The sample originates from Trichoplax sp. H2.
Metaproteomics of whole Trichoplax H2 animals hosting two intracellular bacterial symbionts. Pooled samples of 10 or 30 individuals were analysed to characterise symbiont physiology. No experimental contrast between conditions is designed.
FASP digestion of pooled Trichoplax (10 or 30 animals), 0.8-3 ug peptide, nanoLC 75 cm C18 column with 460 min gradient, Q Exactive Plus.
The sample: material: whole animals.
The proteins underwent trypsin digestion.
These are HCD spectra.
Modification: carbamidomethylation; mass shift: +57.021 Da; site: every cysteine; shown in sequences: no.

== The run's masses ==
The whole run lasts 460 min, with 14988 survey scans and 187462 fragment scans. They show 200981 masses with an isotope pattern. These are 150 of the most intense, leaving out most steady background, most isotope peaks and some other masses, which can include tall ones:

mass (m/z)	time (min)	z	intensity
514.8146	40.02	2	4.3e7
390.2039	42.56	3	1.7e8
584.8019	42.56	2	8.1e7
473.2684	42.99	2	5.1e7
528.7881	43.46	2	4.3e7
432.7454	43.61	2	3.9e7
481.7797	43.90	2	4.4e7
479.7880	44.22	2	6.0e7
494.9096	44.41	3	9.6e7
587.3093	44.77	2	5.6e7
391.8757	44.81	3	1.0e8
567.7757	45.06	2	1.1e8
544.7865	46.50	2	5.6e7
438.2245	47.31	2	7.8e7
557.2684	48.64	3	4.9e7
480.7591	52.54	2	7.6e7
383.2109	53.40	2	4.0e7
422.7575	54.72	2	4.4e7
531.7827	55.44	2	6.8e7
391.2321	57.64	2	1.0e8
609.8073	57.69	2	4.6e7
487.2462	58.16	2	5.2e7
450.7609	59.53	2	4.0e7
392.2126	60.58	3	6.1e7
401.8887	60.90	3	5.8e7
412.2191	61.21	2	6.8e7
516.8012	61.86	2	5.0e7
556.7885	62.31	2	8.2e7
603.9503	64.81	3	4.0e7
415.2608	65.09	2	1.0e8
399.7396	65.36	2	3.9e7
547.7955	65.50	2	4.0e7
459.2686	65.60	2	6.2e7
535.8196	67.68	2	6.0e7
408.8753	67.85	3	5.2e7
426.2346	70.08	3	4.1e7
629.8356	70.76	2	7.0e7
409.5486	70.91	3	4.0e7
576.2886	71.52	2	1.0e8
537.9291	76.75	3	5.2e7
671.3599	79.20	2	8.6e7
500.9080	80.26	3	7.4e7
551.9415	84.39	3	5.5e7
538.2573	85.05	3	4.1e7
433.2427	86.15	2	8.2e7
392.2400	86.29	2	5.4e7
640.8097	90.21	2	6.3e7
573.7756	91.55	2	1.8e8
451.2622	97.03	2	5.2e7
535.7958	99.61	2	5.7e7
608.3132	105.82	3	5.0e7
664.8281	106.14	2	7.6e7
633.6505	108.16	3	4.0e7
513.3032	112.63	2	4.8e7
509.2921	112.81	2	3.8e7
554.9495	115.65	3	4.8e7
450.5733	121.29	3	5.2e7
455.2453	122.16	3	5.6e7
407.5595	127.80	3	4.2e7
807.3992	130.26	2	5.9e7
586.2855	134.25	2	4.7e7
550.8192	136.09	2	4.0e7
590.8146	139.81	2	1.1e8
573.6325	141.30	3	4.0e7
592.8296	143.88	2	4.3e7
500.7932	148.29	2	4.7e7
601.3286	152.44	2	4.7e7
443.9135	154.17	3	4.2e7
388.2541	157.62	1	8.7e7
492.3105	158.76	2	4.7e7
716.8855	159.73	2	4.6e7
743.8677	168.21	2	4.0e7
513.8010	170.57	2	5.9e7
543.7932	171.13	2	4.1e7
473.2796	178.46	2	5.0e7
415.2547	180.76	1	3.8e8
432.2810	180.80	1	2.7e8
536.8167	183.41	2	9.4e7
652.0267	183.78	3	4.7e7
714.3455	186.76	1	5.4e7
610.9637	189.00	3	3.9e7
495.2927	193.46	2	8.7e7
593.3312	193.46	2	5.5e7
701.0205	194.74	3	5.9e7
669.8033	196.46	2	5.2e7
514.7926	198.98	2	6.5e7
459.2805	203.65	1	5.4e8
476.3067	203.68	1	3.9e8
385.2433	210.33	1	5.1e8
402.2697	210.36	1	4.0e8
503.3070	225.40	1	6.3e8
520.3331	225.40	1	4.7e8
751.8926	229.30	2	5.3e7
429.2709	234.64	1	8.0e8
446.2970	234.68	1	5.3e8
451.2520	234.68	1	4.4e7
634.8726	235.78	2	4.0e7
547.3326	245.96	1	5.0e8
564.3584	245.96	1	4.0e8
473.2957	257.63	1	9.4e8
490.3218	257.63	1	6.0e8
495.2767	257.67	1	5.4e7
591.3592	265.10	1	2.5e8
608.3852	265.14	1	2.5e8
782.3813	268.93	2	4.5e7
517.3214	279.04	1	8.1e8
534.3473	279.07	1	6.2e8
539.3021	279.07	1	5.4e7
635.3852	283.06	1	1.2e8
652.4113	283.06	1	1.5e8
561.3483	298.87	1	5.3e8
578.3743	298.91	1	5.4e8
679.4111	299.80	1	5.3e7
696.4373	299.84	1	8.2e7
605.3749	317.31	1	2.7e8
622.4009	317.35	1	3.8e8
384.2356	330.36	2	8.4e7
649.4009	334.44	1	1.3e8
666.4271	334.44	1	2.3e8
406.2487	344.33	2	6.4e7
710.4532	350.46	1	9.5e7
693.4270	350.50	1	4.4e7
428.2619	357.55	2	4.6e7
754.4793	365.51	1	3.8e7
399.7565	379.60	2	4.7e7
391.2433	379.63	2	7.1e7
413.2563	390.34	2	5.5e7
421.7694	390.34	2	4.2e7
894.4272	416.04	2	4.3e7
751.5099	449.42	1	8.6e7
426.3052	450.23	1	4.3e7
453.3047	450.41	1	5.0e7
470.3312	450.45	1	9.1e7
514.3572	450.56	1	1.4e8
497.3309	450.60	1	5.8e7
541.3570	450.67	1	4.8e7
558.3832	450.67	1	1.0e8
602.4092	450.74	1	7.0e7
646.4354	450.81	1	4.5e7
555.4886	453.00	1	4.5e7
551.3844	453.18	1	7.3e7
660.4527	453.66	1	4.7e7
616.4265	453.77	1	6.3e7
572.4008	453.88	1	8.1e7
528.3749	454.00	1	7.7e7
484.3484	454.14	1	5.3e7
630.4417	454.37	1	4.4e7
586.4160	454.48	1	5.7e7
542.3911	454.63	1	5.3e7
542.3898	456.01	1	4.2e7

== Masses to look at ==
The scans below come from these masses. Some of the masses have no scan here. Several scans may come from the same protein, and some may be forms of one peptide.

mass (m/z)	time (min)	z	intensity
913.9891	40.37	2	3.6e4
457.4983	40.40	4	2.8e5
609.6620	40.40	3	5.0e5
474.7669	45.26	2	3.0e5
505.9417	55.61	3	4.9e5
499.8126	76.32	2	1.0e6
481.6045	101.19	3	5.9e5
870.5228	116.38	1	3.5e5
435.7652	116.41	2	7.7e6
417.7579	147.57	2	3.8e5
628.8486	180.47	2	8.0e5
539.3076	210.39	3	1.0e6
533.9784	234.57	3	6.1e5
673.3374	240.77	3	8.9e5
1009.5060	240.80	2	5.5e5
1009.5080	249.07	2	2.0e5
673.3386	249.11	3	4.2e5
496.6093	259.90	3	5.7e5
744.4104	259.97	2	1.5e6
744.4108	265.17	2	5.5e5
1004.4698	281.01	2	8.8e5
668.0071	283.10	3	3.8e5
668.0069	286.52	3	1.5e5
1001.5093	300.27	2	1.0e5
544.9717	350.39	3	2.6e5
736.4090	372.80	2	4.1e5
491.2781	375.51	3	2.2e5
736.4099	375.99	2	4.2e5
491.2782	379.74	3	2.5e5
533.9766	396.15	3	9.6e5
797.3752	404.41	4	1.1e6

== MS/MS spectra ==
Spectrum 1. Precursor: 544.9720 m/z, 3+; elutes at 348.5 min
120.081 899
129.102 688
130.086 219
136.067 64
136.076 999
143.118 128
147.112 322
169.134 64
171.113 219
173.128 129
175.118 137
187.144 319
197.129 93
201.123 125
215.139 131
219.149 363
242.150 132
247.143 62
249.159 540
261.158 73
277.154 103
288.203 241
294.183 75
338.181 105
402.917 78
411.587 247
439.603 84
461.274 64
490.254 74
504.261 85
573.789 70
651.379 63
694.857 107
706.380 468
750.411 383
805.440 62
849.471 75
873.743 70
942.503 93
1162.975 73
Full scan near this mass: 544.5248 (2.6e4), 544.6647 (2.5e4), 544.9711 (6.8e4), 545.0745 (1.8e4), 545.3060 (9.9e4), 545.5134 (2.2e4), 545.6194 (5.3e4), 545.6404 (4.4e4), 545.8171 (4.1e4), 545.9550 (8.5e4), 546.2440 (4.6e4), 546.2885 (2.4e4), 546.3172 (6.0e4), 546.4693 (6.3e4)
Proposed sequence: no peptide assigned

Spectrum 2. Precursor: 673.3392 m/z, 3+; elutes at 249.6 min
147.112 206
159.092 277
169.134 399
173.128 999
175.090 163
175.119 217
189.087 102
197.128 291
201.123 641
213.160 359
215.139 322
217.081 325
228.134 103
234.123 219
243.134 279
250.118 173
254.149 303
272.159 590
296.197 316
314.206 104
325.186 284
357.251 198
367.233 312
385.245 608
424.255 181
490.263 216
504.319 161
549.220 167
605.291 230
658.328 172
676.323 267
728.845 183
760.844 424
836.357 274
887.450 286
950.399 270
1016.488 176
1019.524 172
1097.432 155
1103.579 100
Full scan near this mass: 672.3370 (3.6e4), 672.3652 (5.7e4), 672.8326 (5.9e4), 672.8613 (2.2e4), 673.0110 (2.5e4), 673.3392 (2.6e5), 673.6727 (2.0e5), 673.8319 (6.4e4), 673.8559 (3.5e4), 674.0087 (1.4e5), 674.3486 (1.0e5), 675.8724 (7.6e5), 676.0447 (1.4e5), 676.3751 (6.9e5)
Proposed sequence: ISLALPVGAVM(+15.99)NCADNTGAK [99%]
From: Large ribosomal subunit protein uL14 (TRIADDRAFT_21629, B3RPL6, Trichoplax adhaerens)
Ion assignments:
147.112: y1
169.134: internal PV-28
173.128: a2
197.128: internal PV
201.123: b2
228.134: internal VGA
254.149: internal PVG
272.159: internal SLA
296.197: b3-18
314.206: b3
325.186: internal PVGA
357.251: a4
367.233: b4-18
385.245: b4
424.255: internal PVGAV
490.263: y5
549.220: y10^2+
605.291: y6
676.323: y7
728.845: y15-64^2+
760.844: y15^2+
836.357: y8
950.399: y9
1097.432: y10

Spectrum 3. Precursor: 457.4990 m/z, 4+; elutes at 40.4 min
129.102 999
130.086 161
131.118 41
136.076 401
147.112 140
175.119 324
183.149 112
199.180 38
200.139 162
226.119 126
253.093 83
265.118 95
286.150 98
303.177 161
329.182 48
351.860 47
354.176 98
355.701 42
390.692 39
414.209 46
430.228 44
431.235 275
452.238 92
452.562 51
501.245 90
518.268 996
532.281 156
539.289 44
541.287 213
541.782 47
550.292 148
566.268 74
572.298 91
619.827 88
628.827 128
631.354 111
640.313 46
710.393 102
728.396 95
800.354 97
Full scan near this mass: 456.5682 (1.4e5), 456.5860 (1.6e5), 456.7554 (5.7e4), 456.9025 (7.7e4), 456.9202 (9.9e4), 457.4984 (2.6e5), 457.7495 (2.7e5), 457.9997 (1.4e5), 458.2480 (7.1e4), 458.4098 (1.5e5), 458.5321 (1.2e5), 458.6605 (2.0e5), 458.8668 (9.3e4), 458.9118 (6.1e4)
Proposed sequence: AKETKPQQSTPLSQQR [99%]
From: Calponin-homology (CH) domain-containing protein (TRIADDRAFT_58054, B3S2K1, Trichoplax adhaerens)
Ion assignments:
175.119: y1
200.139: b2
226.119: internal PQ
286.150: y2-17
303.177: y2
329.182: b3
354.176: internal PQQ
355.701: y6-18^2+
414.209: y3-17
430.228: b4
431.235: y3
501.245: y4-17
518.268: y4
541.287: b10-18^2+
541.782: b10-17^2+
550.292: b10^2+
631.354: y5
710.393: y6-18

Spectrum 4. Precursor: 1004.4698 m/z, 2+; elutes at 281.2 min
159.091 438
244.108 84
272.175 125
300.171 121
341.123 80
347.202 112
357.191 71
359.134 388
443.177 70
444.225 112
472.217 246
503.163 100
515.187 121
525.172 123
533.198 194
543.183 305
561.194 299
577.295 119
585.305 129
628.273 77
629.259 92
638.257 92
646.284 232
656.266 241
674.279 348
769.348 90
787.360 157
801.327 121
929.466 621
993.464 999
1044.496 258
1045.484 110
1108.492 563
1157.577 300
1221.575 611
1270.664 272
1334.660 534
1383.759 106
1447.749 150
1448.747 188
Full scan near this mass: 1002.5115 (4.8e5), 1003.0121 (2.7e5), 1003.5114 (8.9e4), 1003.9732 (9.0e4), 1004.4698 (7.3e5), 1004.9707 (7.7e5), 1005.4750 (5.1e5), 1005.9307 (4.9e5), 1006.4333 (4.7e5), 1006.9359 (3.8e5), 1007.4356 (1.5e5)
Proposed sequence: no peptide assigned

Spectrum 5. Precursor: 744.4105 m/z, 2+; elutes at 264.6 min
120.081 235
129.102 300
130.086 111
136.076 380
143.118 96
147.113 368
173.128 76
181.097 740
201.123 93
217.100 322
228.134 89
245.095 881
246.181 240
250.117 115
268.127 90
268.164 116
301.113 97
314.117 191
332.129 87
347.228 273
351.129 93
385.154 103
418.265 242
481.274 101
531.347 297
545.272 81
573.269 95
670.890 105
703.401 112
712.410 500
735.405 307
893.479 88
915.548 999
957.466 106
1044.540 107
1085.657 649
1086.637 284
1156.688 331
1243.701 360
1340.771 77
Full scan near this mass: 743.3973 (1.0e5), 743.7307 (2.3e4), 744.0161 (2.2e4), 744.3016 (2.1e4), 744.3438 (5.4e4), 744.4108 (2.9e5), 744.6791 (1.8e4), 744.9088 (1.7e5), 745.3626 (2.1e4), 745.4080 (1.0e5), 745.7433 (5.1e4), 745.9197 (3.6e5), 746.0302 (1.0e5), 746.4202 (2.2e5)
Proposed sequence: M(+15.99)PSAGIGDLVLATVK [99%]
From: Large ribosomal subunit protein uL14 (TRIADDRAFT_21629, B3RPL6, Trichoplax adhaerens)
Ion assignments:
129.102: y1-18
130.086: y1-17
147.113: y1
173.128: internal TV-28
181.097: b2-64
201.123: internal TV
217.100: a2
228.134: internal GIG
245.095: b2
246.181: y2
268.127: b3-64
314.117: b3-18
332.129: b3
347.228: y3
385.154: b4-18
418.265: y4
531.347: y5
545.272: a6
573.269: b6
670.890: y14^2+
712.410: prec-64^2+
735.405: prec-18^2+
915.548: y9
957.466: b10
1085.657: y11
1156.688: y12
1340.771: y14

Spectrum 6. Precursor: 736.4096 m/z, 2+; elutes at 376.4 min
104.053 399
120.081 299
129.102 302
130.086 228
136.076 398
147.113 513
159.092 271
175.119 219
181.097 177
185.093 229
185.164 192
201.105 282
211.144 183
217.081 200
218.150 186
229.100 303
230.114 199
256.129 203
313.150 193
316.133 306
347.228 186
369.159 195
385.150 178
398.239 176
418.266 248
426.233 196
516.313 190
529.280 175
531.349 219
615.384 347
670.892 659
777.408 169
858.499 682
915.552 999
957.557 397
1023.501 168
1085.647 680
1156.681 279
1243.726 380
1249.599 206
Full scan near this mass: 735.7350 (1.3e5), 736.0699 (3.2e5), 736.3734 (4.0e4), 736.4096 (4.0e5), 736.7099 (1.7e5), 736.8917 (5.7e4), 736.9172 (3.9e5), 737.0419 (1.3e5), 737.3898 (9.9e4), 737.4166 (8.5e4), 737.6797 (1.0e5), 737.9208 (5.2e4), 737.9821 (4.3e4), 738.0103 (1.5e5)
Relative to scan 5, this peptide measures about 16.00 Da lighter. Recurring here: scan 5's y1, y3, y4, y5, y9, y11, y12 and y14^2+. Shifted by that mass: that scan's b2 to 229.100, b3 to 316.133.
Proposed sequence: MPSAGIGDLVLATVK [99%]
From: Large ribosomal subunit protein uL14 (TRIADDRAFT_21629, B3RPL6, Trichoplax adhaerens)
Ion assignments:
104.053: Imm-M
129.102: y1-18
130.086: y1-17
147.113: y1
185.093: internal PS
201.105: a2
229.100: b2
256.129: internal PSA
313.150: internal PSAG
316.133: b3
347.228: y3
369.159: b4-18
418.266: y4
426.233: internal PSAGI
531.349: y5
670.892: y14^2+
915.552: y9
1085.647: y11
1156.681: y12
1243.726: y13

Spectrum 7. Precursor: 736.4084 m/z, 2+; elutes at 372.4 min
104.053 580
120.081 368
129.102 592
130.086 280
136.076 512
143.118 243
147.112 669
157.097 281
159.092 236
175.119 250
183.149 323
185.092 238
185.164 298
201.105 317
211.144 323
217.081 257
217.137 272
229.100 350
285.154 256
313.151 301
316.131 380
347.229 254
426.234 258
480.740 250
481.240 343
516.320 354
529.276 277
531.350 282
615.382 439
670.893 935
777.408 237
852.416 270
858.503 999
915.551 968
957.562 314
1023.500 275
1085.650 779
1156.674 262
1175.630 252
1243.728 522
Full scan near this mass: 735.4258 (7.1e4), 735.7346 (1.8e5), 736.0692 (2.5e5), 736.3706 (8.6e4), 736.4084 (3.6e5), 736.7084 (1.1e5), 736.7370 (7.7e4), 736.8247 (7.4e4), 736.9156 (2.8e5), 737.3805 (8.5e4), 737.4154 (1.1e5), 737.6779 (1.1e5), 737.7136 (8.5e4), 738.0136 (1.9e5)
Same precursor as scan 6, but 4 min earlier. Recurring here: that scan's y1, y3, y5, y9, y11, y12, y13 and y14^2+.
Proposed sequence: MPSAGIGDLVLATVK [90%]
From: Large ribosomal subunit protein uL14 (TRIADDRAFT_21629, B3RPL6, Trichoplax adhaerens)
Ion assignments:
104.053: Imm-M
129.102: y1-18
130.086: y1-17
147.112: y1
157.097: internal PS-28
185.092: internal PS
201.105: a2
229.100: b2
313.151: internal PSAG
316.131: b3
347.229: y3
426.234: internal PSAGI
531.350: y5
670.893: y14^2+
915.551: y9
1085.650: y11
1156.674: y12
1243.728: y13

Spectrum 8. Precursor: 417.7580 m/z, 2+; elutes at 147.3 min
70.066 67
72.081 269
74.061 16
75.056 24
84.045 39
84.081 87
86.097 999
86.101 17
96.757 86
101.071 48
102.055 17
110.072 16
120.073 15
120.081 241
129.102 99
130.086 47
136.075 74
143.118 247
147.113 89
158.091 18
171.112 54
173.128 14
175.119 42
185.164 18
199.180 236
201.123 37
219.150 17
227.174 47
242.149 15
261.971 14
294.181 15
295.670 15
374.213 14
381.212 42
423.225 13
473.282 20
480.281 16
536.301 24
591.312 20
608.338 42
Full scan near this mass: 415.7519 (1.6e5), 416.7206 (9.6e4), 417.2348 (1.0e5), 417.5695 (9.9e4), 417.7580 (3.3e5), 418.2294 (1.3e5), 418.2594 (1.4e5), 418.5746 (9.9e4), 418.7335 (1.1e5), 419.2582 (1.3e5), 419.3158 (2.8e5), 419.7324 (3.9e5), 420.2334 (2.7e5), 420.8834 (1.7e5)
Proposed sequence: LLQVSFK [98%]
From: RRM domain-containing protein (TRIADDRAFT_28658, B3S3T3, Trichoplax adhaerens)
Ion assignments:
72.081: Imm-V
84.045: Imm-Q-17
84.081: Imm-K-17
86.097: Imm-L/I
101.071: Imm-Q
120.081: Imm-F
129.102: y1-18
130.086: y1-17
147.113: y1
199.180: a2
227.174: b2
242.149: internal LQ
294.181: y2
295.670: y5-18^2+
381.212: y3
480.281: y4
591.312: y5-17
608.338: y5

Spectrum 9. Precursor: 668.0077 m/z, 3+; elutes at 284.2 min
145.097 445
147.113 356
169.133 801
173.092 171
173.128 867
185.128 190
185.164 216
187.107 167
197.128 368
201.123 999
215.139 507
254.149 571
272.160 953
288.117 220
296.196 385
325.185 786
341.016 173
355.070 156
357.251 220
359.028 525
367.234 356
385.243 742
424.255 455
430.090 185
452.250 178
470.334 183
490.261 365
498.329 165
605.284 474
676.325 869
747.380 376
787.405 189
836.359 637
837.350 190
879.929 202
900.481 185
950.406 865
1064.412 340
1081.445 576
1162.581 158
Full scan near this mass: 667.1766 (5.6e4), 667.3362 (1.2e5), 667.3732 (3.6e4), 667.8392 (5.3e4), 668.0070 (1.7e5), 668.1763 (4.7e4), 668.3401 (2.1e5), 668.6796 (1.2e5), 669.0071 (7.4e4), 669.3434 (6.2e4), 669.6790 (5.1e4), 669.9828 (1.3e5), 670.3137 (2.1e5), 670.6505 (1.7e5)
Relative to scan 2, the neutral mass is about 15.99 Da lighter. The peaks in common include scan 2's b2, b4, y1, y5, y6, y7, y8 and y9. Shifted by that mass: that scan's y10 to 1081.445.
Proposed sequence: ISLALPVGAVMNCADNTGAK [98%]
From: Large ribosomal subunit protein uL14 (TRIADDRAFT_21629, B3RPL6, Trichoplax adhaerens)
Ion assignments:
147.113: y1
169.133: internal PV-28
173.128: a2
185.128: internal LA
197.128: internal PV
201.123: b2
254.149: internal PVG
272.160: internal SLA
296.196: b3-18
325.185: internal PVGA
357.251: a4
367.234: b4-18
385.243: b4
424.255: internal PVGAV
470.334: a5
490.261: y5
498.329: b5
605.284: y6
676.325: y7
836.359: y8
950.406: y9
1064.412: y10-17
1081.445: y10

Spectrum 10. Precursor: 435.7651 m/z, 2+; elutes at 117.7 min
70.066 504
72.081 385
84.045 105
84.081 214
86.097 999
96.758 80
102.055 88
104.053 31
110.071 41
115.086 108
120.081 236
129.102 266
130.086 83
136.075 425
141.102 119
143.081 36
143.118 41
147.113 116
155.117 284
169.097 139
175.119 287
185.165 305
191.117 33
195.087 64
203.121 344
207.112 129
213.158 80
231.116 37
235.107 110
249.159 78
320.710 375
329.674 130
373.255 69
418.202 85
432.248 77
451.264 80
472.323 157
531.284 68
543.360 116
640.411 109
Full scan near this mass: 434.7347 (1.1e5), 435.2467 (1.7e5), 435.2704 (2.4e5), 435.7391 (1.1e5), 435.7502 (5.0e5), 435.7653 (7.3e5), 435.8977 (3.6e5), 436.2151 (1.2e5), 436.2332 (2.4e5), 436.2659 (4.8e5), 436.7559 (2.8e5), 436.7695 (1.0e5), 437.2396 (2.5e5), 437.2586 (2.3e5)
Proposed sequence: VMPAVVVR [99%]
From: Large ribosomal subunit protein uL14 (TRIADDRAFT_21629, B3RPL6, Trichoplax adhaerens)
Ion assignments:
70.066: Imm-P
72.081: Imm-V
104.053: Imm-M
175.119: y1
203.121: a2
231.116: b2
320.710: y6^2+
373.255: y3
472.323: y4
543.360: y5
640.411: y6

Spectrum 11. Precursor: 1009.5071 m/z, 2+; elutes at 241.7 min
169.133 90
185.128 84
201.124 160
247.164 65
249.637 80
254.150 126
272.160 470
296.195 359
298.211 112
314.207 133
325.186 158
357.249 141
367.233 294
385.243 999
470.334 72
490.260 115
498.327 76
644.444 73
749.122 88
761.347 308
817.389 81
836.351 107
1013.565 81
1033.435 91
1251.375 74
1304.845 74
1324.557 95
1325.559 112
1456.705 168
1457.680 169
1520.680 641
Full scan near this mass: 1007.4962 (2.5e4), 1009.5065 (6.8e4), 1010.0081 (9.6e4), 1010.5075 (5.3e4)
The same neutral mass as scan 2, in a different charge state, but 8 min earlier. Shared peaks include scan 2's b2, b3, b4, y5 and y8.
Proposed sequence: ISLALPVGAVM(+15.99)NCADNTGAK [90%]
From: Large ribosomal subunit protein uL14 (TRIADDRAFT_21629, B3RPL6, Trichoplax adhaerens)
Ion assignments:
185.128: internal LA
201.124: b2
254.150: internal PVG
272.160: internal SLA
296.195: b3-18
298.211: internal LAL
314.207: b3
325.186: internal PVGA
357.249: a4
367.233: b4-18
385.243: b4
470.334: a5
490.260: y5
498.327: b5
817.389: y16^2+
836.351: y8
1033.435: y10-64
1324.557: y13
1325.559: y13 13C
1520.680: y15

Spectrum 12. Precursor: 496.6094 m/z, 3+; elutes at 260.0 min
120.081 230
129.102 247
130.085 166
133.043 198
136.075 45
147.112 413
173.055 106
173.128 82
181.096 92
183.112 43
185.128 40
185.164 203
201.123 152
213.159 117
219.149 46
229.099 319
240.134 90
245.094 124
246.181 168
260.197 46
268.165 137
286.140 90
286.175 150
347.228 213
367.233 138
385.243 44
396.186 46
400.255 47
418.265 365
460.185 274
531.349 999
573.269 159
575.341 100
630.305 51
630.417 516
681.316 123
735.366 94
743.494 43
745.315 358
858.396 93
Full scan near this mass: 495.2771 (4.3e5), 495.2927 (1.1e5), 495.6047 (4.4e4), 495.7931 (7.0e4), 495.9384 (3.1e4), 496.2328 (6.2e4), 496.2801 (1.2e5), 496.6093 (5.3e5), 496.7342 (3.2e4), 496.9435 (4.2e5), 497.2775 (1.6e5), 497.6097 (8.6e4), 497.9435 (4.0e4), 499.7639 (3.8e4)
Same neutral mass as scan 5, at another charge, but 5 min earlier. The peaks in common include that scan's b2, b6, y1, y2, y3, y4 and y5.
Proposed sequence: M(+15.99)PSAGIGDLVLATVK [99%]
From: Large ribosomal subunit protein uL14 (TRIADDRAFT_21629, B3RPL6, Trichoplax adhaerens)
Ion assignments:
129.102: y1-18
130.085: y1-17
147.112: y1
173.055: internal GD
181.096: b2-64
185.128: internal LA
185.164: internal LV-28
201.123: y4-17^2+
213.159: internal LV
245.094: b2
246.181: y2
268.165: internal LAT-18
286.140: internal IGD
286.175: internal LAT
347.228: y3
385.243: internal VLAT
396.186: b5-64
400.255: y4-18
418.265: y4
460.185: b5
531.349: y5
573.269: b6
630.417: y6
681.316: b8-64
743.494: y7
745.315: b8
858.396: b9

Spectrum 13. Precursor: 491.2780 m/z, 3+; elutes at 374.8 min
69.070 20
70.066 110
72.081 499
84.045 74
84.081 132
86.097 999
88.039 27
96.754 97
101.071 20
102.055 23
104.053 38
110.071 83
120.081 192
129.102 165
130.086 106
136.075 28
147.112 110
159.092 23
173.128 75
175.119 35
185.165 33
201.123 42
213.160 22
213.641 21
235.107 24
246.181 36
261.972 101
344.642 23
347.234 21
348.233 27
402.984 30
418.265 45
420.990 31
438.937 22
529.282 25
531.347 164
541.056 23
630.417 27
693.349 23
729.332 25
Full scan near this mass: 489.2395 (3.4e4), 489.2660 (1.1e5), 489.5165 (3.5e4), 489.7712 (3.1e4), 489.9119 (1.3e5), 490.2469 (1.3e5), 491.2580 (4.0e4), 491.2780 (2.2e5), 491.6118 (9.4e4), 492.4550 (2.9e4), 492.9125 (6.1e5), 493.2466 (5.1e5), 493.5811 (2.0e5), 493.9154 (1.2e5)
The same neutral mass as scan 6, at another charge, but 2 min earlier. Recurring here: that scan's y1, y3, y4 and y5.
Proposed sequence: MPSAGIGDLVLATVK [99%]
From: Large ribosomal subunit protein uL14 (TRIADDRAFT_21629, B3RPL6, Trichoplax adhaerens)
Ion assignments:
70.066: Imm-P
72.081: Imm-V
84.081: Imm-K-17
86.097: Imm-L/I
88.039: Imm-D
104.053: Imm-M
129.102: y1-18
130.086: y1-17
147.112: y1
185.165: internal LV-28
201.123: y4-17^2+
213.160: internal LV
246.181: y2
347.234: y3
418.265: y4
531.347: y5
630.417: y6
729.332: b8

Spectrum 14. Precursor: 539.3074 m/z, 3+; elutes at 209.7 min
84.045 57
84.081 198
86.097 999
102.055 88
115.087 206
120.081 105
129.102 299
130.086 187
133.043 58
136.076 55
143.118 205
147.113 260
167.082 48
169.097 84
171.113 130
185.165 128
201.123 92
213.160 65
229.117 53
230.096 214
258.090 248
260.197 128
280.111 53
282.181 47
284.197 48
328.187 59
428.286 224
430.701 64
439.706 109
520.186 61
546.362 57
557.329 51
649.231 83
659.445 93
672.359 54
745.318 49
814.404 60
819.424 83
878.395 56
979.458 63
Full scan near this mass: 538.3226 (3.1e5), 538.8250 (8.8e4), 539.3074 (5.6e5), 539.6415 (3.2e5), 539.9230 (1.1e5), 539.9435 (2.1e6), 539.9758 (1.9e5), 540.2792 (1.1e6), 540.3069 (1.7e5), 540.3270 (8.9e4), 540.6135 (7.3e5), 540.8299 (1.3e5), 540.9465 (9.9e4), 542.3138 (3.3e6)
Against scan 5, the neutral mass is about 128.09 Da heavier. Shared peaks include that scan's y1. Moved by the same mass: that scan's y4 to 546.362 (y5 here), y5 to 659.445 (y6 here).
Proposed sequence: M(+15.99)PSAGIGDLVLATVKK [90%]
From: Large ribosomal subunit protein uL14 (TRIADDRAFT_21629, B3RPL6, Trichoplax adhaerens)
Ion assignments:
84.081: Imm-K-17
86.097: Imm-L/I
129.102: y1-18
130.086: y1-17
147.113: y1
284.197: internal VLA
328.187: internal DLV
546.362: y5
659.445: y6
745.318: b8

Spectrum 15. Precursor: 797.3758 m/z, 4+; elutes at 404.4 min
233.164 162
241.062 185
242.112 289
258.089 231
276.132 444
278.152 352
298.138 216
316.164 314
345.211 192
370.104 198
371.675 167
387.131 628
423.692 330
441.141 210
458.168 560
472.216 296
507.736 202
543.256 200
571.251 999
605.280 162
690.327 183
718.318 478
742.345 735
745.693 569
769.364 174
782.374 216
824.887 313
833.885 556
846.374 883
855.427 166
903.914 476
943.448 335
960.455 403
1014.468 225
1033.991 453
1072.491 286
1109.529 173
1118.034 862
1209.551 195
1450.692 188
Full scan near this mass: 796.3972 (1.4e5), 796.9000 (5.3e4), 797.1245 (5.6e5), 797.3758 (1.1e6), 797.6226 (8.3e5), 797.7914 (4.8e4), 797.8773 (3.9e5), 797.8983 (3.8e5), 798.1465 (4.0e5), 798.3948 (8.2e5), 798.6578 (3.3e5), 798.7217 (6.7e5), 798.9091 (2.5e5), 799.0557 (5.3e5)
Proposed sequence: no peptide assigned

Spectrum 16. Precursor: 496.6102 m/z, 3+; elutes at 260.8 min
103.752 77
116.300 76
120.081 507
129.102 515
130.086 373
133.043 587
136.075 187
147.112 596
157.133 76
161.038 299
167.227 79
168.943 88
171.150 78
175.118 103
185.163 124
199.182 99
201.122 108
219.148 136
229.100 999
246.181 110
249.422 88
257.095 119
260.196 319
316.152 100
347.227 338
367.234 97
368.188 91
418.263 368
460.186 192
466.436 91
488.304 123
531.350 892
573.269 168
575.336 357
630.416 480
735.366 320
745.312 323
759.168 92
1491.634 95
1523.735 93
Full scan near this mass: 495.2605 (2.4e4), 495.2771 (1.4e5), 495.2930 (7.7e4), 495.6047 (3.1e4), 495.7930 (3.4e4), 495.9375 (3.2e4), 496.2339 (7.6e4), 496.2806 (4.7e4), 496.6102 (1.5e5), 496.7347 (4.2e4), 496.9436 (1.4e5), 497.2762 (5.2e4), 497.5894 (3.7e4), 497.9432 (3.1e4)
The same neutral mass as scan 5, at another charge, but 4 min earlier. The peaks in common include scan 5's b6, y1, y2, y3, y4 and y5.
Proposed sequence: M(+15.99)PSAGIGDLVLATVK [99%]
From: Large ribosomal subunit protein uL14 (TRIADDRAFT_21629, B3RPL6, Trichoplax adhaerens)
Ion assignments:
129.102: y1-18
130.086: y1-17
147.112: y1
201.122: y4-17^2+
246.181: y2
347.227: y3
418.263: y4
460.186: b5
531.350: y5
573.269: b6
630.416: y6
745.312: b8

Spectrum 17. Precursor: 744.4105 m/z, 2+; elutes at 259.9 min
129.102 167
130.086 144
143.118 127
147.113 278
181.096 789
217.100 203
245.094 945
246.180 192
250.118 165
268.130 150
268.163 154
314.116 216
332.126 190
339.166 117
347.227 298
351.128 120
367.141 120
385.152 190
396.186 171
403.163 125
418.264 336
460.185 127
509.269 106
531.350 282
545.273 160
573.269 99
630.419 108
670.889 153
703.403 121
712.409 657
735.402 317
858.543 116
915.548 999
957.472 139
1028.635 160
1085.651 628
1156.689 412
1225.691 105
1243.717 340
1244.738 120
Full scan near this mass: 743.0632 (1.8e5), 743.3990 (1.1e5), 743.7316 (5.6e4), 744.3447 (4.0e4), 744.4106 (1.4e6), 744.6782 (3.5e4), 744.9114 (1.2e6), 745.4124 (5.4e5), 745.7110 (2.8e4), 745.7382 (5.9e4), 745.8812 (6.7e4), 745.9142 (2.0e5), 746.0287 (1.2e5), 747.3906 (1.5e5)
Same precursor as scan 5, but 5 min earlier. The peaks in common include scan 5's y2, y3, y4, y5, y9, y11, y12 and y14^2+.
Proposed sequence: M(+15.99)PSAGIGDLVLATVK [99%]
From: Large ribosomal subunit protein uL14 (TRIADDRAFT_21629, B3RPL6, Trichoplax adhaerens)
Ion assignments:
129.102: y1-18
130.086: y1-17
147.113: y1
181.096: b2-64
217.100: a2
245.094: b2
246.180: y2
268.130: b3-64
314.116: b3-18
332.126: b3
339.166: b4-64
347.227: y3
385.152: b4-18
396.186: b5-64
403.163: b4
418.264: y4
460.185: b5
509.269: b6-64
531.350: y5
545.273: a6
573.269: b6
630.419: y6
670.889: y14^2+
712.409: prec-64^2+
735.402: prec-18^2+
915.548: y9
957.472: b10
1028.635: y10
1085.651: y11
1156.689: y12
1243.717: y13

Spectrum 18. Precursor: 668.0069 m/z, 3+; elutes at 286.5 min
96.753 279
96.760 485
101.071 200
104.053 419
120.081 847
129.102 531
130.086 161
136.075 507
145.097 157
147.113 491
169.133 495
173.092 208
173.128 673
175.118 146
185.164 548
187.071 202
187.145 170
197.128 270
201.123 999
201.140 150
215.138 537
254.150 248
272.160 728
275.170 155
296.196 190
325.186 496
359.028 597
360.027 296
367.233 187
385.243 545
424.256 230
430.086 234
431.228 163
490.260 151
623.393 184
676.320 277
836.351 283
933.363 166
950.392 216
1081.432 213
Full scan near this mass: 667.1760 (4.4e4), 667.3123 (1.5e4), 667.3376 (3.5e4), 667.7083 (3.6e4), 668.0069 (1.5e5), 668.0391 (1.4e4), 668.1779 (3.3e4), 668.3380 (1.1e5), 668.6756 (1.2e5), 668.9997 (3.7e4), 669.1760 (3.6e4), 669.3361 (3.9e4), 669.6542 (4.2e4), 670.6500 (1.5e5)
Same precursor as scan 9, but 2 min later. Recurring here: scan 9's b2, b4, y1, y5, y7, y8, y9 and y10.
Proposed sequence: ISLALPVGAVMNCADNTGAK [90%]
From: Large ribosomal subunit protein uL14 (TRIADDRAFT_21629, B3RPL6, Trichoplax adhaerens)
Ion assignments:
104.053: Imm-M
129.102: y1-18
130.086: y1-17
147.113: y1
173.128: a2
201.123: b2
254.150: internal PVG
272.160: internal SLA
275.170: y3
296.196: b3-18
325.186: internal PVGA
367.233: b4-18
385.243: b4
424.256: internal PVGAV
490.260: y5
676.320: y7
836.351: y8
933.363: y9-17
950.392: y9
1081.432: y10

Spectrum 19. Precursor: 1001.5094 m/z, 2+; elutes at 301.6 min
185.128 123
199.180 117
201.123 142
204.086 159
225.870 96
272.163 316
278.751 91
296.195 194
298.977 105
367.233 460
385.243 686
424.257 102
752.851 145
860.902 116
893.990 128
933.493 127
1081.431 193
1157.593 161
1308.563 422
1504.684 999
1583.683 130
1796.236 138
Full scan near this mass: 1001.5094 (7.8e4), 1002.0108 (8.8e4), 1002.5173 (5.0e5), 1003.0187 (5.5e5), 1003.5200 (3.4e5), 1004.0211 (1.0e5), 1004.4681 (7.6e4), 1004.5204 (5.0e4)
Same neutral mass as scan 9, at another charge, but 17 min later. Shared peaks include that scan's b2, b4 and y10.
Proposed sequence: ISLALPVGAVMNCADNTGAK [90%]
From: Large ribosomal subunit protein uL14 (TRIADDRAFT_21629, B3RPL6, Trichoplax adhaerens)
Ion assignments:
185.128: internal LA
201.123: b2
296.195: b3-18
367.233: b4-18
385.243: b4
424.257: internal PVGAV
752.851: y15^2+
1081.431: y10
1308.563: y13
1504.684: y15

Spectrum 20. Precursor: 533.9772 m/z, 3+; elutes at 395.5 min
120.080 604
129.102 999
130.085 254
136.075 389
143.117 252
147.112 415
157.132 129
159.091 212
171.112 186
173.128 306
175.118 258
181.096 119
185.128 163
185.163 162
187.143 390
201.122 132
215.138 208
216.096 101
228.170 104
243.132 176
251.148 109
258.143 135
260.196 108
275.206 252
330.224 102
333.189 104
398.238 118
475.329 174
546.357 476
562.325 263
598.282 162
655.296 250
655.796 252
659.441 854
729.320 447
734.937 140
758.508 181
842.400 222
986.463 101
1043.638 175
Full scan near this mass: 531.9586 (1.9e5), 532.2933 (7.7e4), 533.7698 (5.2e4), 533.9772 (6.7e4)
Compared with scan 14, this peptide measures about 15.99 Da lighter. The peaks in common include scan 14's y1, y5 and y6. Moved by the same mass: scan 14's b8 to 729.320.
Proposed sequence: MPSAGIGDLVLATVKK [99%]
From: Large ribosomal subunit protein uL14 (TRIADDRAFT_21629, B3RPL6, Trichoplax adhaerens)
Ion assignments:
129.102: y1-18
130.085: y1-17
147.112: y1
216.096: internal SAG
275.206: y2
330.224: y6^2+
546.357: y5
659.441: y6
729.320: b8
734.937: y15^2+
758.508: y7
842.400: b9
1043.638: y10

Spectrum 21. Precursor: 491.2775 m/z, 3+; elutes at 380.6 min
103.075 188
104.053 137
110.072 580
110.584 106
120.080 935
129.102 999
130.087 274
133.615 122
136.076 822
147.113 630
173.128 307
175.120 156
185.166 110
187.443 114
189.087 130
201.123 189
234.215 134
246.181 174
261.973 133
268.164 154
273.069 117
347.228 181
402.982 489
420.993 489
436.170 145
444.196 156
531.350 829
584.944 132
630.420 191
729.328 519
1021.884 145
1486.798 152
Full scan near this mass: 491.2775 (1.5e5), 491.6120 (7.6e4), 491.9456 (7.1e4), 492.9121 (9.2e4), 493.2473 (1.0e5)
Same precursor as scan 13, but 6 min later. Recurring here: that scan's b8, y1, y2, y3, y5 and y6.
Proposed sequence: MPSAGIGDLVLATVK [99%]
From: Large ribosomal subunit protein uL14 (TRIADDRAFT_21629, B3RPL6, Trichoplax adhaerens)
Ion assignments:
104.053: Imm-M
129.102: y1-18
130.087: y1-17
147.113: y1
201.123: y4-17^2+
246.181: y2
347.228: y3
444.196: b5
531.350: y5
630.420: y6
729.328: b8

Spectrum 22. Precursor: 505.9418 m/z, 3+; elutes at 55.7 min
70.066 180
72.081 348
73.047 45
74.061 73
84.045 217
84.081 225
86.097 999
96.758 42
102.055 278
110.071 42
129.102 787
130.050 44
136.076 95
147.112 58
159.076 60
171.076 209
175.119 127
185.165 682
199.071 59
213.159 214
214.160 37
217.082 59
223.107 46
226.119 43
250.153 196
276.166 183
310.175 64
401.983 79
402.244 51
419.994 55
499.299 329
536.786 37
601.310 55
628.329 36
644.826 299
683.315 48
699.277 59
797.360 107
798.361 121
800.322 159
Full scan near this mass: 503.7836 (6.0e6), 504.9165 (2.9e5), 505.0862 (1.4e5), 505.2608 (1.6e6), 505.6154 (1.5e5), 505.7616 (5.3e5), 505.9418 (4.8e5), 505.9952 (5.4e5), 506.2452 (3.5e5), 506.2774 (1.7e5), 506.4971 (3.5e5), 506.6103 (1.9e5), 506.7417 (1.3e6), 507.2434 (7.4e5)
Proposed sequence: VKSEELLEQERR [90%]
From: Calponin-homology (CH) domain-containing protein (TRIADDRAFT_58054, B3S2K1, Trichoplax adhaerens)
Ion assignments:
72.081: Imm-V
84.045: Imm-E-18
84.081: Imm-K-17
86.097: Imm-L/I
102.055: Imm-E
175.119: y1
536.786: y8^2+
601.310: y9^2+
644.826: y10^2+

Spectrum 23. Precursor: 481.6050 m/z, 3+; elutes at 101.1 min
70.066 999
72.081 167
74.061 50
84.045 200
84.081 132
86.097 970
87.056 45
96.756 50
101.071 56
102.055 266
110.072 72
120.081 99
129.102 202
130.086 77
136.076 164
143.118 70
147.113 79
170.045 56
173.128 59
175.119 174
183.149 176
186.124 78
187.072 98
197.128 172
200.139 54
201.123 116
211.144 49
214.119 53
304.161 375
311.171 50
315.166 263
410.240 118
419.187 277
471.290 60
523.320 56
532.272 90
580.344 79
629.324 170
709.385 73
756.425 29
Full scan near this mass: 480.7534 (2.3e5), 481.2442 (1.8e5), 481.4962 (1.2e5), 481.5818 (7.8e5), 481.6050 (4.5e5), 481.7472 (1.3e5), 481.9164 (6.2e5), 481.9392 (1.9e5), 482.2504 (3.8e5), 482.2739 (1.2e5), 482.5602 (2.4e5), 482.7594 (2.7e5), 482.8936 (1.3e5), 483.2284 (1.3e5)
Proposed sequence: AKYPNLPSTPVQK [90%]
From: Calponin-homology (CH) domain-containing protein (TRIADDRAFT_58054, B3S2K1, Trichoplax adhaerens)
Ion assignments:
70.066: Imm-P
72.081: Imm-V
74.061: y1^2+
84.045: Imm-Q-17
84.081: Imm-K-17
86.097: Imm-L/I
87.056: Imm-N
101.071: Imm-Q
129.102: y1-18
130.086: y1-17
136.076: Imm-Y
147.113: y1
183.149: internal LP-28
197.128: internal PV
200.139: b2
211.144: internal LP
471.290: y4
756.425: y7

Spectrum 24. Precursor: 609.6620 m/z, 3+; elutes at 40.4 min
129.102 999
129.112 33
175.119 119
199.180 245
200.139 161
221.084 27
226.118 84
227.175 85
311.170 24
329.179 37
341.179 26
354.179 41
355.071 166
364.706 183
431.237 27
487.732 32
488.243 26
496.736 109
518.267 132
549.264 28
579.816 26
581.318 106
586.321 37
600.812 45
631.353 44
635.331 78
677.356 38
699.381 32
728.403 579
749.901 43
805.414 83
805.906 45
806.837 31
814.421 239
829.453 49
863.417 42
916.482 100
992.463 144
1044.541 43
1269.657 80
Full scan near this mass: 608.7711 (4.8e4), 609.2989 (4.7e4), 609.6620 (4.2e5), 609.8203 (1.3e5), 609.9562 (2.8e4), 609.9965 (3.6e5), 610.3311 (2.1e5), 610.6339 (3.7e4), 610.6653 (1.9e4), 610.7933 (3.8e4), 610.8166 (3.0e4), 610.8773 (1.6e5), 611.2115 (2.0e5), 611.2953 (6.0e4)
Same neutral mass as scan 3, in a different charge state and at about the same time. The peaks in common include scan 3's b2, b3, y1, y3, y4 and y5.
Proposed sequence: AKETKPQQSTPLSQQR [99%]
From: Calponin-homology (CH) domain-containing protein (TRIADDRAFT_58054, B3S2K1, Trichoplax adhaerens)
Ion assignments:
129.112: Imm-R
175.119: y1
200.139: b2
226.118: internal PQ
311.170: b3-18
329.179: b3
354.179: internal PQQ
364.706: y6^2+
431.237: y3
518.267: y4
631.353: y5
635.331: y11^2+
699.381: y12^2+
728.403: y6
749.901: y13^2+
805.414: y14-18^2+
805.906: y14-17^2+
814.421: y14^2+
829.453: y7
916.482: y8
1044.541: y9
1269.657: y11

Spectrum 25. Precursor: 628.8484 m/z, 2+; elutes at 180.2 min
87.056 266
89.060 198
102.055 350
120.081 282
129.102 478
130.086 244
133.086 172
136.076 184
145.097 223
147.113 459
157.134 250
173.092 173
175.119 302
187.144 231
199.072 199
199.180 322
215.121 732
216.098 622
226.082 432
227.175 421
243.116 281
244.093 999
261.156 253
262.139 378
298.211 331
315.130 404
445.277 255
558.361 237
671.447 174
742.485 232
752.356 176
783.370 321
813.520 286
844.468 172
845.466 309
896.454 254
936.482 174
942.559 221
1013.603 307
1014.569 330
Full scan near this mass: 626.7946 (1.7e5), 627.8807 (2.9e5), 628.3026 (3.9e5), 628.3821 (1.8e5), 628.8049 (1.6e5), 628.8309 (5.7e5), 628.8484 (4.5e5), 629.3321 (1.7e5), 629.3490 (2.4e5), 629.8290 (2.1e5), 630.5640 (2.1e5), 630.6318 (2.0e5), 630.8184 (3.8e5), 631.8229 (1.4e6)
Proposed sequence: NEAEAAILALNK [99%]
From: RRM domain-containing protein (TRIADDRAFT_28658, B3S3T3, Trichoplax adhaerens)
Ion assignments:
87.056: a1
102.055: Imm-E
129.102: y1-18
130.086: y1-17
147.113: y1
199.180: internal IL-28
216.098: a2
226.082: b2-18
227.175: internal IL
244.093: b2
261.156: y2
298.211: internal AIL
315.130: b3
445.277: y4
558.361: y5
671.447: y6
742.485: y7
813.520: y8
942.559: y9
1013.603: y10

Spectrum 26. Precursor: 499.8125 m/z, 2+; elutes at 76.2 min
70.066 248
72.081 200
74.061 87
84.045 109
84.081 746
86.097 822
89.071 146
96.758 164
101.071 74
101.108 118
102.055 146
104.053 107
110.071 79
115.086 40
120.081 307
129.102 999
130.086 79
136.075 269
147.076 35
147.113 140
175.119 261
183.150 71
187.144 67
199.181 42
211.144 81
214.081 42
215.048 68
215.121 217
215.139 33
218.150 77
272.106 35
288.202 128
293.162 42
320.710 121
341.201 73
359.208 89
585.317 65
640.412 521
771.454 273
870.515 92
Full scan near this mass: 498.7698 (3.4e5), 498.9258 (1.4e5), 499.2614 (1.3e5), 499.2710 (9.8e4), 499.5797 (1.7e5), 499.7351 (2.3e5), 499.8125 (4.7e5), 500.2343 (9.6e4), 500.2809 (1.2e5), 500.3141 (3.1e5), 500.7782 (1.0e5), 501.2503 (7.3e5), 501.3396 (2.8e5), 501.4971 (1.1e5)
Relative to scan 10, the neutral mass is about 128.09 Da heavier. Shared peaks include scan 10's y1, y6 and y6^2+. Moved by the same mass: scan 10's b2 to 359.208 (b3 here).
Proposed sequence: KVMPAVVVR [99%]
From: Large ribosomal subunit protein uL14 (TRIADDRAFT_21629, B3RPL6, Trichoplax adhaerens)
Ion assignments:
70.066: Imm-P
72.081: Imm-V
84.081: Imm-K-17
101.108: a1
104.053: Imm-M
175.119: y1
211.144: b2-17
320.710: y6^2+
341.201: b3-18
359.208: b3
640.412: y6
771.454: y7
870.515: y8

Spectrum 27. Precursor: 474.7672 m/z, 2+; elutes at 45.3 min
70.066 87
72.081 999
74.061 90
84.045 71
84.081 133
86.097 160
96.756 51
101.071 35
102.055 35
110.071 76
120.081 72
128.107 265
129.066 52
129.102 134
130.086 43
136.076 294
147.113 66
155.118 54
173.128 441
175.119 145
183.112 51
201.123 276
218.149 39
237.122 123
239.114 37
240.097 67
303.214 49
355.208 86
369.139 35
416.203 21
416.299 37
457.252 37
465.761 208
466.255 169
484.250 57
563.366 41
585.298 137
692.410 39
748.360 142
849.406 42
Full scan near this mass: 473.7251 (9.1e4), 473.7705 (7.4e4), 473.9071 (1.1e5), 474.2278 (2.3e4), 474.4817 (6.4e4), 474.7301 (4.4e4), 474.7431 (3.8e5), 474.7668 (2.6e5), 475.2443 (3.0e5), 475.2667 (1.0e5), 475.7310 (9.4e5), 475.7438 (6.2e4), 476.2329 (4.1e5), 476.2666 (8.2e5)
Proposed sequence: QQEFIKR [99%]
From: Calponin-homology (CH) domain-containing protein (TRIADDRAFT_58054, B3S2K1, Trichoplax adhaerens)
Ion assignments:
84.045: Imm-E-18
84.081: Imm-K-17
86.097: Imm-L/I
101.071: a1
102.055: Imm-E
120.081: Imm-F
175.119: y1
239.114: b2-18
240.097: b2-17
303.214: y2
369.139: b3-17
416.299: y3
465.761: prec-18^2+
466.255: prec-17^2+
563.366: y4
692.410: y5

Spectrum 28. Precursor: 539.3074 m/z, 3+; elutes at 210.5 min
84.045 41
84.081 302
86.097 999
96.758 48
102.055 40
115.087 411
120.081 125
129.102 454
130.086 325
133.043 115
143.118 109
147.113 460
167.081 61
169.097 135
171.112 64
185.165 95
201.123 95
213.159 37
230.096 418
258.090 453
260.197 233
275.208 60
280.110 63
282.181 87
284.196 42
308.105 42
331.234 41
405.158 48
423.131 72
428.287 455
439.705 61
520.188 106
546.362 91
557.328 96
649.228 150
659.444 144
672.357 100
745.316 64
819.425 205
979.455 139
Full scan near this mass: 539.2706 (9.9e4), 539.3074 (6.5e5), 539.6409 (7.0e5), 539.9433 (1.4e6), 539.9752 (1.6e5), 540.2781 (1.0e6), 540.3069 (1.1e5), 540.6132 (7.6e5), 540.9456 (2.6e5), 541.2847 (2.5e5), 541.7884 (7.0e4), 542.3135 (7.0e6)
Same precursor as scan 14. Shared peaks include that scan's b8, y1, y5 and y6.
Proposed sequence: M(+15.99)PSAGIGDLVLATVKK [90%]
From: Large ribosomal subunit protein uL14 (TRIADDRAFT_21629, B3RPL6, Trichoplax adhaerens)
Ion assignments:
84.081: Imm-K-17
86.097: Imm-L/I
129.102: y1-18
130.086: y1-17
147.113: y1
275.208: y2
284.196: internal VLA
546.362: y5
659.444: y6
745.316: b8

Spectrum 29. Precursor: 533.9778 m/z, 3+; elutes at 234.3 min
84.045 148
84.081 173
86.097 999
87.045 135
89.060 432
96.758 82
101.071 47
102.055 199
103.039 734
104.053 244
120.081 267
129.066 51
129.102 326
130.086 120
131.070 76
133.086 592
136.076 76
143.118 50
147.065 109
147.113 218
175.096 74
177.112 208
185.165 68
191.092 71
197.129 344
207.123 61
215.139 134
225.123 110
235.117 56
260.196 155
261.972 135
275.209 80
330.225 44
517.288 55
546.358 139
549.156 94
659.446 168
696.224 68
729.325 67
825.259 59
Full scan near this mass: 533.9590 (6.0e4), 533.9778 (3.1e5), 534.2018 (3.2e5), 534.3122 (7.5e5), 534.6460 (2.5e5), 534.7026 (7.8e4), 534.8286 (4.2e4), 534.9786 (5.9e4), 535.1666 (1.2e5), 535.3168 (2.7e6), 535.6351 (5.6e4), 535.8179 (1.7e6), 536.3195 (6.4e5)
The same precursor as scan 20, but 161 min earlier. Recurring here: that scan's b8, y1, y2, y5, y6 and y6^2+.
Proposed sequence: MPSAGIGDLVLATVKK [90%]
From: Large ribosomal subunit protein uL14 (TRIADDRAFT_21629, B3RPL6, Trichoplax adhaerens)
Ion assignments:
84.081: Imm-K-17
86.097: Imm-L/I
104.053: Imm-M
129.102: y1-18
130.086: y1-17
147.113: y1
275.209: y2
330.225: y6^2+
546.358: y5
659.446: y6
729.325: b8

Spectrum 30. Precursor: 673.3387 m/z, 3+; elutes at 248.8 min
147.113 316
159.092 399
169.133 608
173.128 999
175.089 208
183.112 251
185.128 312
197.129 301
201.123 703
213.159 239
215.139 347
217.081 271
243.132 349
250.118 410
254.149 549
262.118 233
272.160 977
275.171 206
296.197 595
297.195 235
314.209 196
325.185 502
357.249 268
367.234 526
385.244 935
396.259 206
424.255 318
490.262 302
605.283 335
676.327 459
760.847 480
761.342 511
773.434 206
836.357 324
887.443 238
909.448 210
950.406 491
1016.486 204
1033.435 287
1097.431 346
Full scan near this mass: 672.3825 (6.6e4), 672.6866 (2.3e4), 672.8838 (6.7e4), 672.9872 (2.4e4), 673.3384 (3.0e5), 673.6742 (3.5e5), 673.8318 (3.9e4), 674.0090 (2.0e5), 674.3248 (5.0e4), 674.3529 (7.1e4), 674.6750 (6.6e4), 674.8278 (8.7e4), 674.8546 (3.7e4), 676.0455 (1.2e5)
Same precursor as scan 2. Recurring here: scan 2's y1, y5, y6, y7, y8, y9, y10 and y15^2+.
Proposed sequence: ISLALPVGAVM(+15.99)NCADNTGAK [99%]
From: Large ribosomal subunit protein uL14 (TRIADDRAFT_21629, B3RPL6, Trichoplax adhaerens)
Ion assignments:
147.113: y1
169.133: internal PV-28
173.128: a2
183.112: b2-18
185.128: internal LA
197.129: internal PV
201.123: b2
254.149: internal PVG
272.160: internal SLA
275.171: y3
296.197: b3-18
314.209: b3
325.185: internal PVGA
357.249: a4
367.234: b4-18
385.244: b4
424.255: internal PVGAV
490.262: y5
605.283: y6
676.327: y7
760.847: y15^2+
761.342: y15^2+ 13C
836.357: y8
909.448: y18^2+
950.406: y9
1033.435: y10-64
1097.431: y10

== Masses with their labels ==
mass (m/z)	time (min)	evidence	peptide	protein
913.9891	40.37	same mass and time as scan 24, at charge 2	AKETKPQQSTPLSQQR	Calponin-homology (CH) domain-containing protein (B3S2K1)
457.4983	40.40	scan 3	AKETKPQQSTPLSQQR	Calponin-homology (CH) domain-containing protein (B3S2K1)
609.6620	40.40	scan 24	AKETKPQQSTPLSQQR	Calponin-homology (CH) domain-containing protein (B3S2K1)
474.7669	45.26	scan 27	QQEFIKR	Calponin-homology (CH) domain-containing protein (B3S2K1)
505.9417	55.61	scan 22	VKSEELLEQERR	Calponin-homology (CH) domain-containing protein (B3S2K1)
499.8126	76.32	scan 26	KVMPAVVVR	Large ribosomal subunit protein uL14 (B3RPL6)
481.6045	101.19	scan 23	AKYPNLPSTPVQK	Calponin-homology (CH) domain-containing protein (B3S2K1)
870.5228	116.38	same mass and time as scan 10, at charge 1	VMPAVVVR	Large ribosomal subunit protein uL14 (B3RPL6)
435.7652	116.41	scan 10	VMPAVVVR	Large ribosomal subunit protein uL14 (B3RPL6)
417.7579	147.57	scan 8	LLQVSFK	RRM domain-containing protein (B3S3T3)
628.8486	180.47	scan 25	NEAEAAILALNK	RRM domain-containing protein (B3S3T3)
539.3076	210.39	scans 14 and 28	M(+15.99)PSAGIGDLVLATVKK	Large ribosomal subunit protein uL14 (B3RPL6)
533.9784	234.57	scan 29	MPSAGIGDLVLATVKK	Large ribosomal subunit protein uL14 (B3RPL6)
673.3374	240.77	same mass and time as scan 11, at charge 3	ISLALPVGAVM(+15.99)NCADNTGAK	Large ribosomal subunit protein uL14 (B3RPL6)
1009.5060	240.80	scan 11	ISLALPVGAVM(+15.99)NCADNTGAK	Large ribosomal subunit protein uL14 (B3RPL6)
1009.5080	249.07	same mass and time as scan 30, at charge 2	ISLALPVGAVM(+15.99)NCADNTGAK	Large ribosomal subunit protein uL14 (B3RPL6)
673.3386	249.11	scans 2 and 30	ISLALPVGAVM(+15.99)NCADNTGAK	Large ribosomal subunit protein uL14 (B3RPL6)
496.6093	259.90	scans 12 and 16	M(+15.99)PSAGIGDLVLATVK	Large ribosomal subunit protein uL14 (B3RPL6)
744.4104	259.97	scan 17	M(+15.99)PSAGIGDLVLATVK	Large ribosomal subunit protein uL14 (B3RPL6)
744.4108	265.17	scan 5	M(+15.99)PSAGIGDLVLATVK	Large ribosomal subunit protein uL14 (B3RPL6)
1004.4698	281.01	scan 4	unknown	-
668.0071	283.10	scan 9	ISLALPVGAVMNCADNTGAK	Large ribosomal subunit protein uL14 (B3RPL6)
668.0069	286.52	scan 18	ISLALPVGAVMNCADNTGAK	Large ribosomal subunit protein uL14 (B3RPL6)
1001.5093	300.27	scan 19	ISLALPVGAVMNCADNTGAK	Large ribosomal subunit protein uL14 (B3RPL6)
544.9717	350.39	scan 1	unknown	-
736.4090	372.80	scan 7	MPSAGIGDLVLATVK	Large ribosomal subunit protein uL14 (B3RPL6)
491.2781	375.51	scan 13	MPSAGIGDLVLATVK	Large ribosomal subunit protein uL14 (B3RPL6)
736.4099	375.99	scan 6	MPSAGIGDLVLATVK	Large ribosomal subunit protein uL14 (B3RPL6)
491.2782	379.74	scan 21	MPSAGIGDLVLATVK	Large ribosomal subunit protein uL14 (B3RPL6)
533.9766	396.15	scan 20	MPSAGIGDLVLATVKK	Large ribosomal subunit protein uL14 (B3RPL6)
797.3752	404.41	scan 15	unknown	-

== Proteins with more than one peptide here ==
- Scans 2, 5, 6, 7, 9, 10, 11, 12, 13, 14, 16, 17, 18, 19, 20, 21, 26, 28, 29 and 30: 5 peptides of Large ribosomal subunit protein uL14 (TRIADDRAFT_21629, B3RPL6, Trichoplax adhaerens). These scans cover residues 12-31, 48-63 and 71-79 of its 136 residues.
- Scans 3, 22, 23, 24 and 27: 4 peptides of Calponin-homology (CH) domain-containing protein (TRIADDRAFT_58054, B3S2K1, Trichoplax adhaerens). These scans cover residues 742-748, 777-788 and 1084-1112 of its 1149 residues.
- Scans 8 and 25: 2 peptides of RRM domain-containing protein (TRIADDRAFT_28658, B3S3T3, Trichoplax adhaerens). These scans cover residues 145-156 and 294-300 of its 309 residues.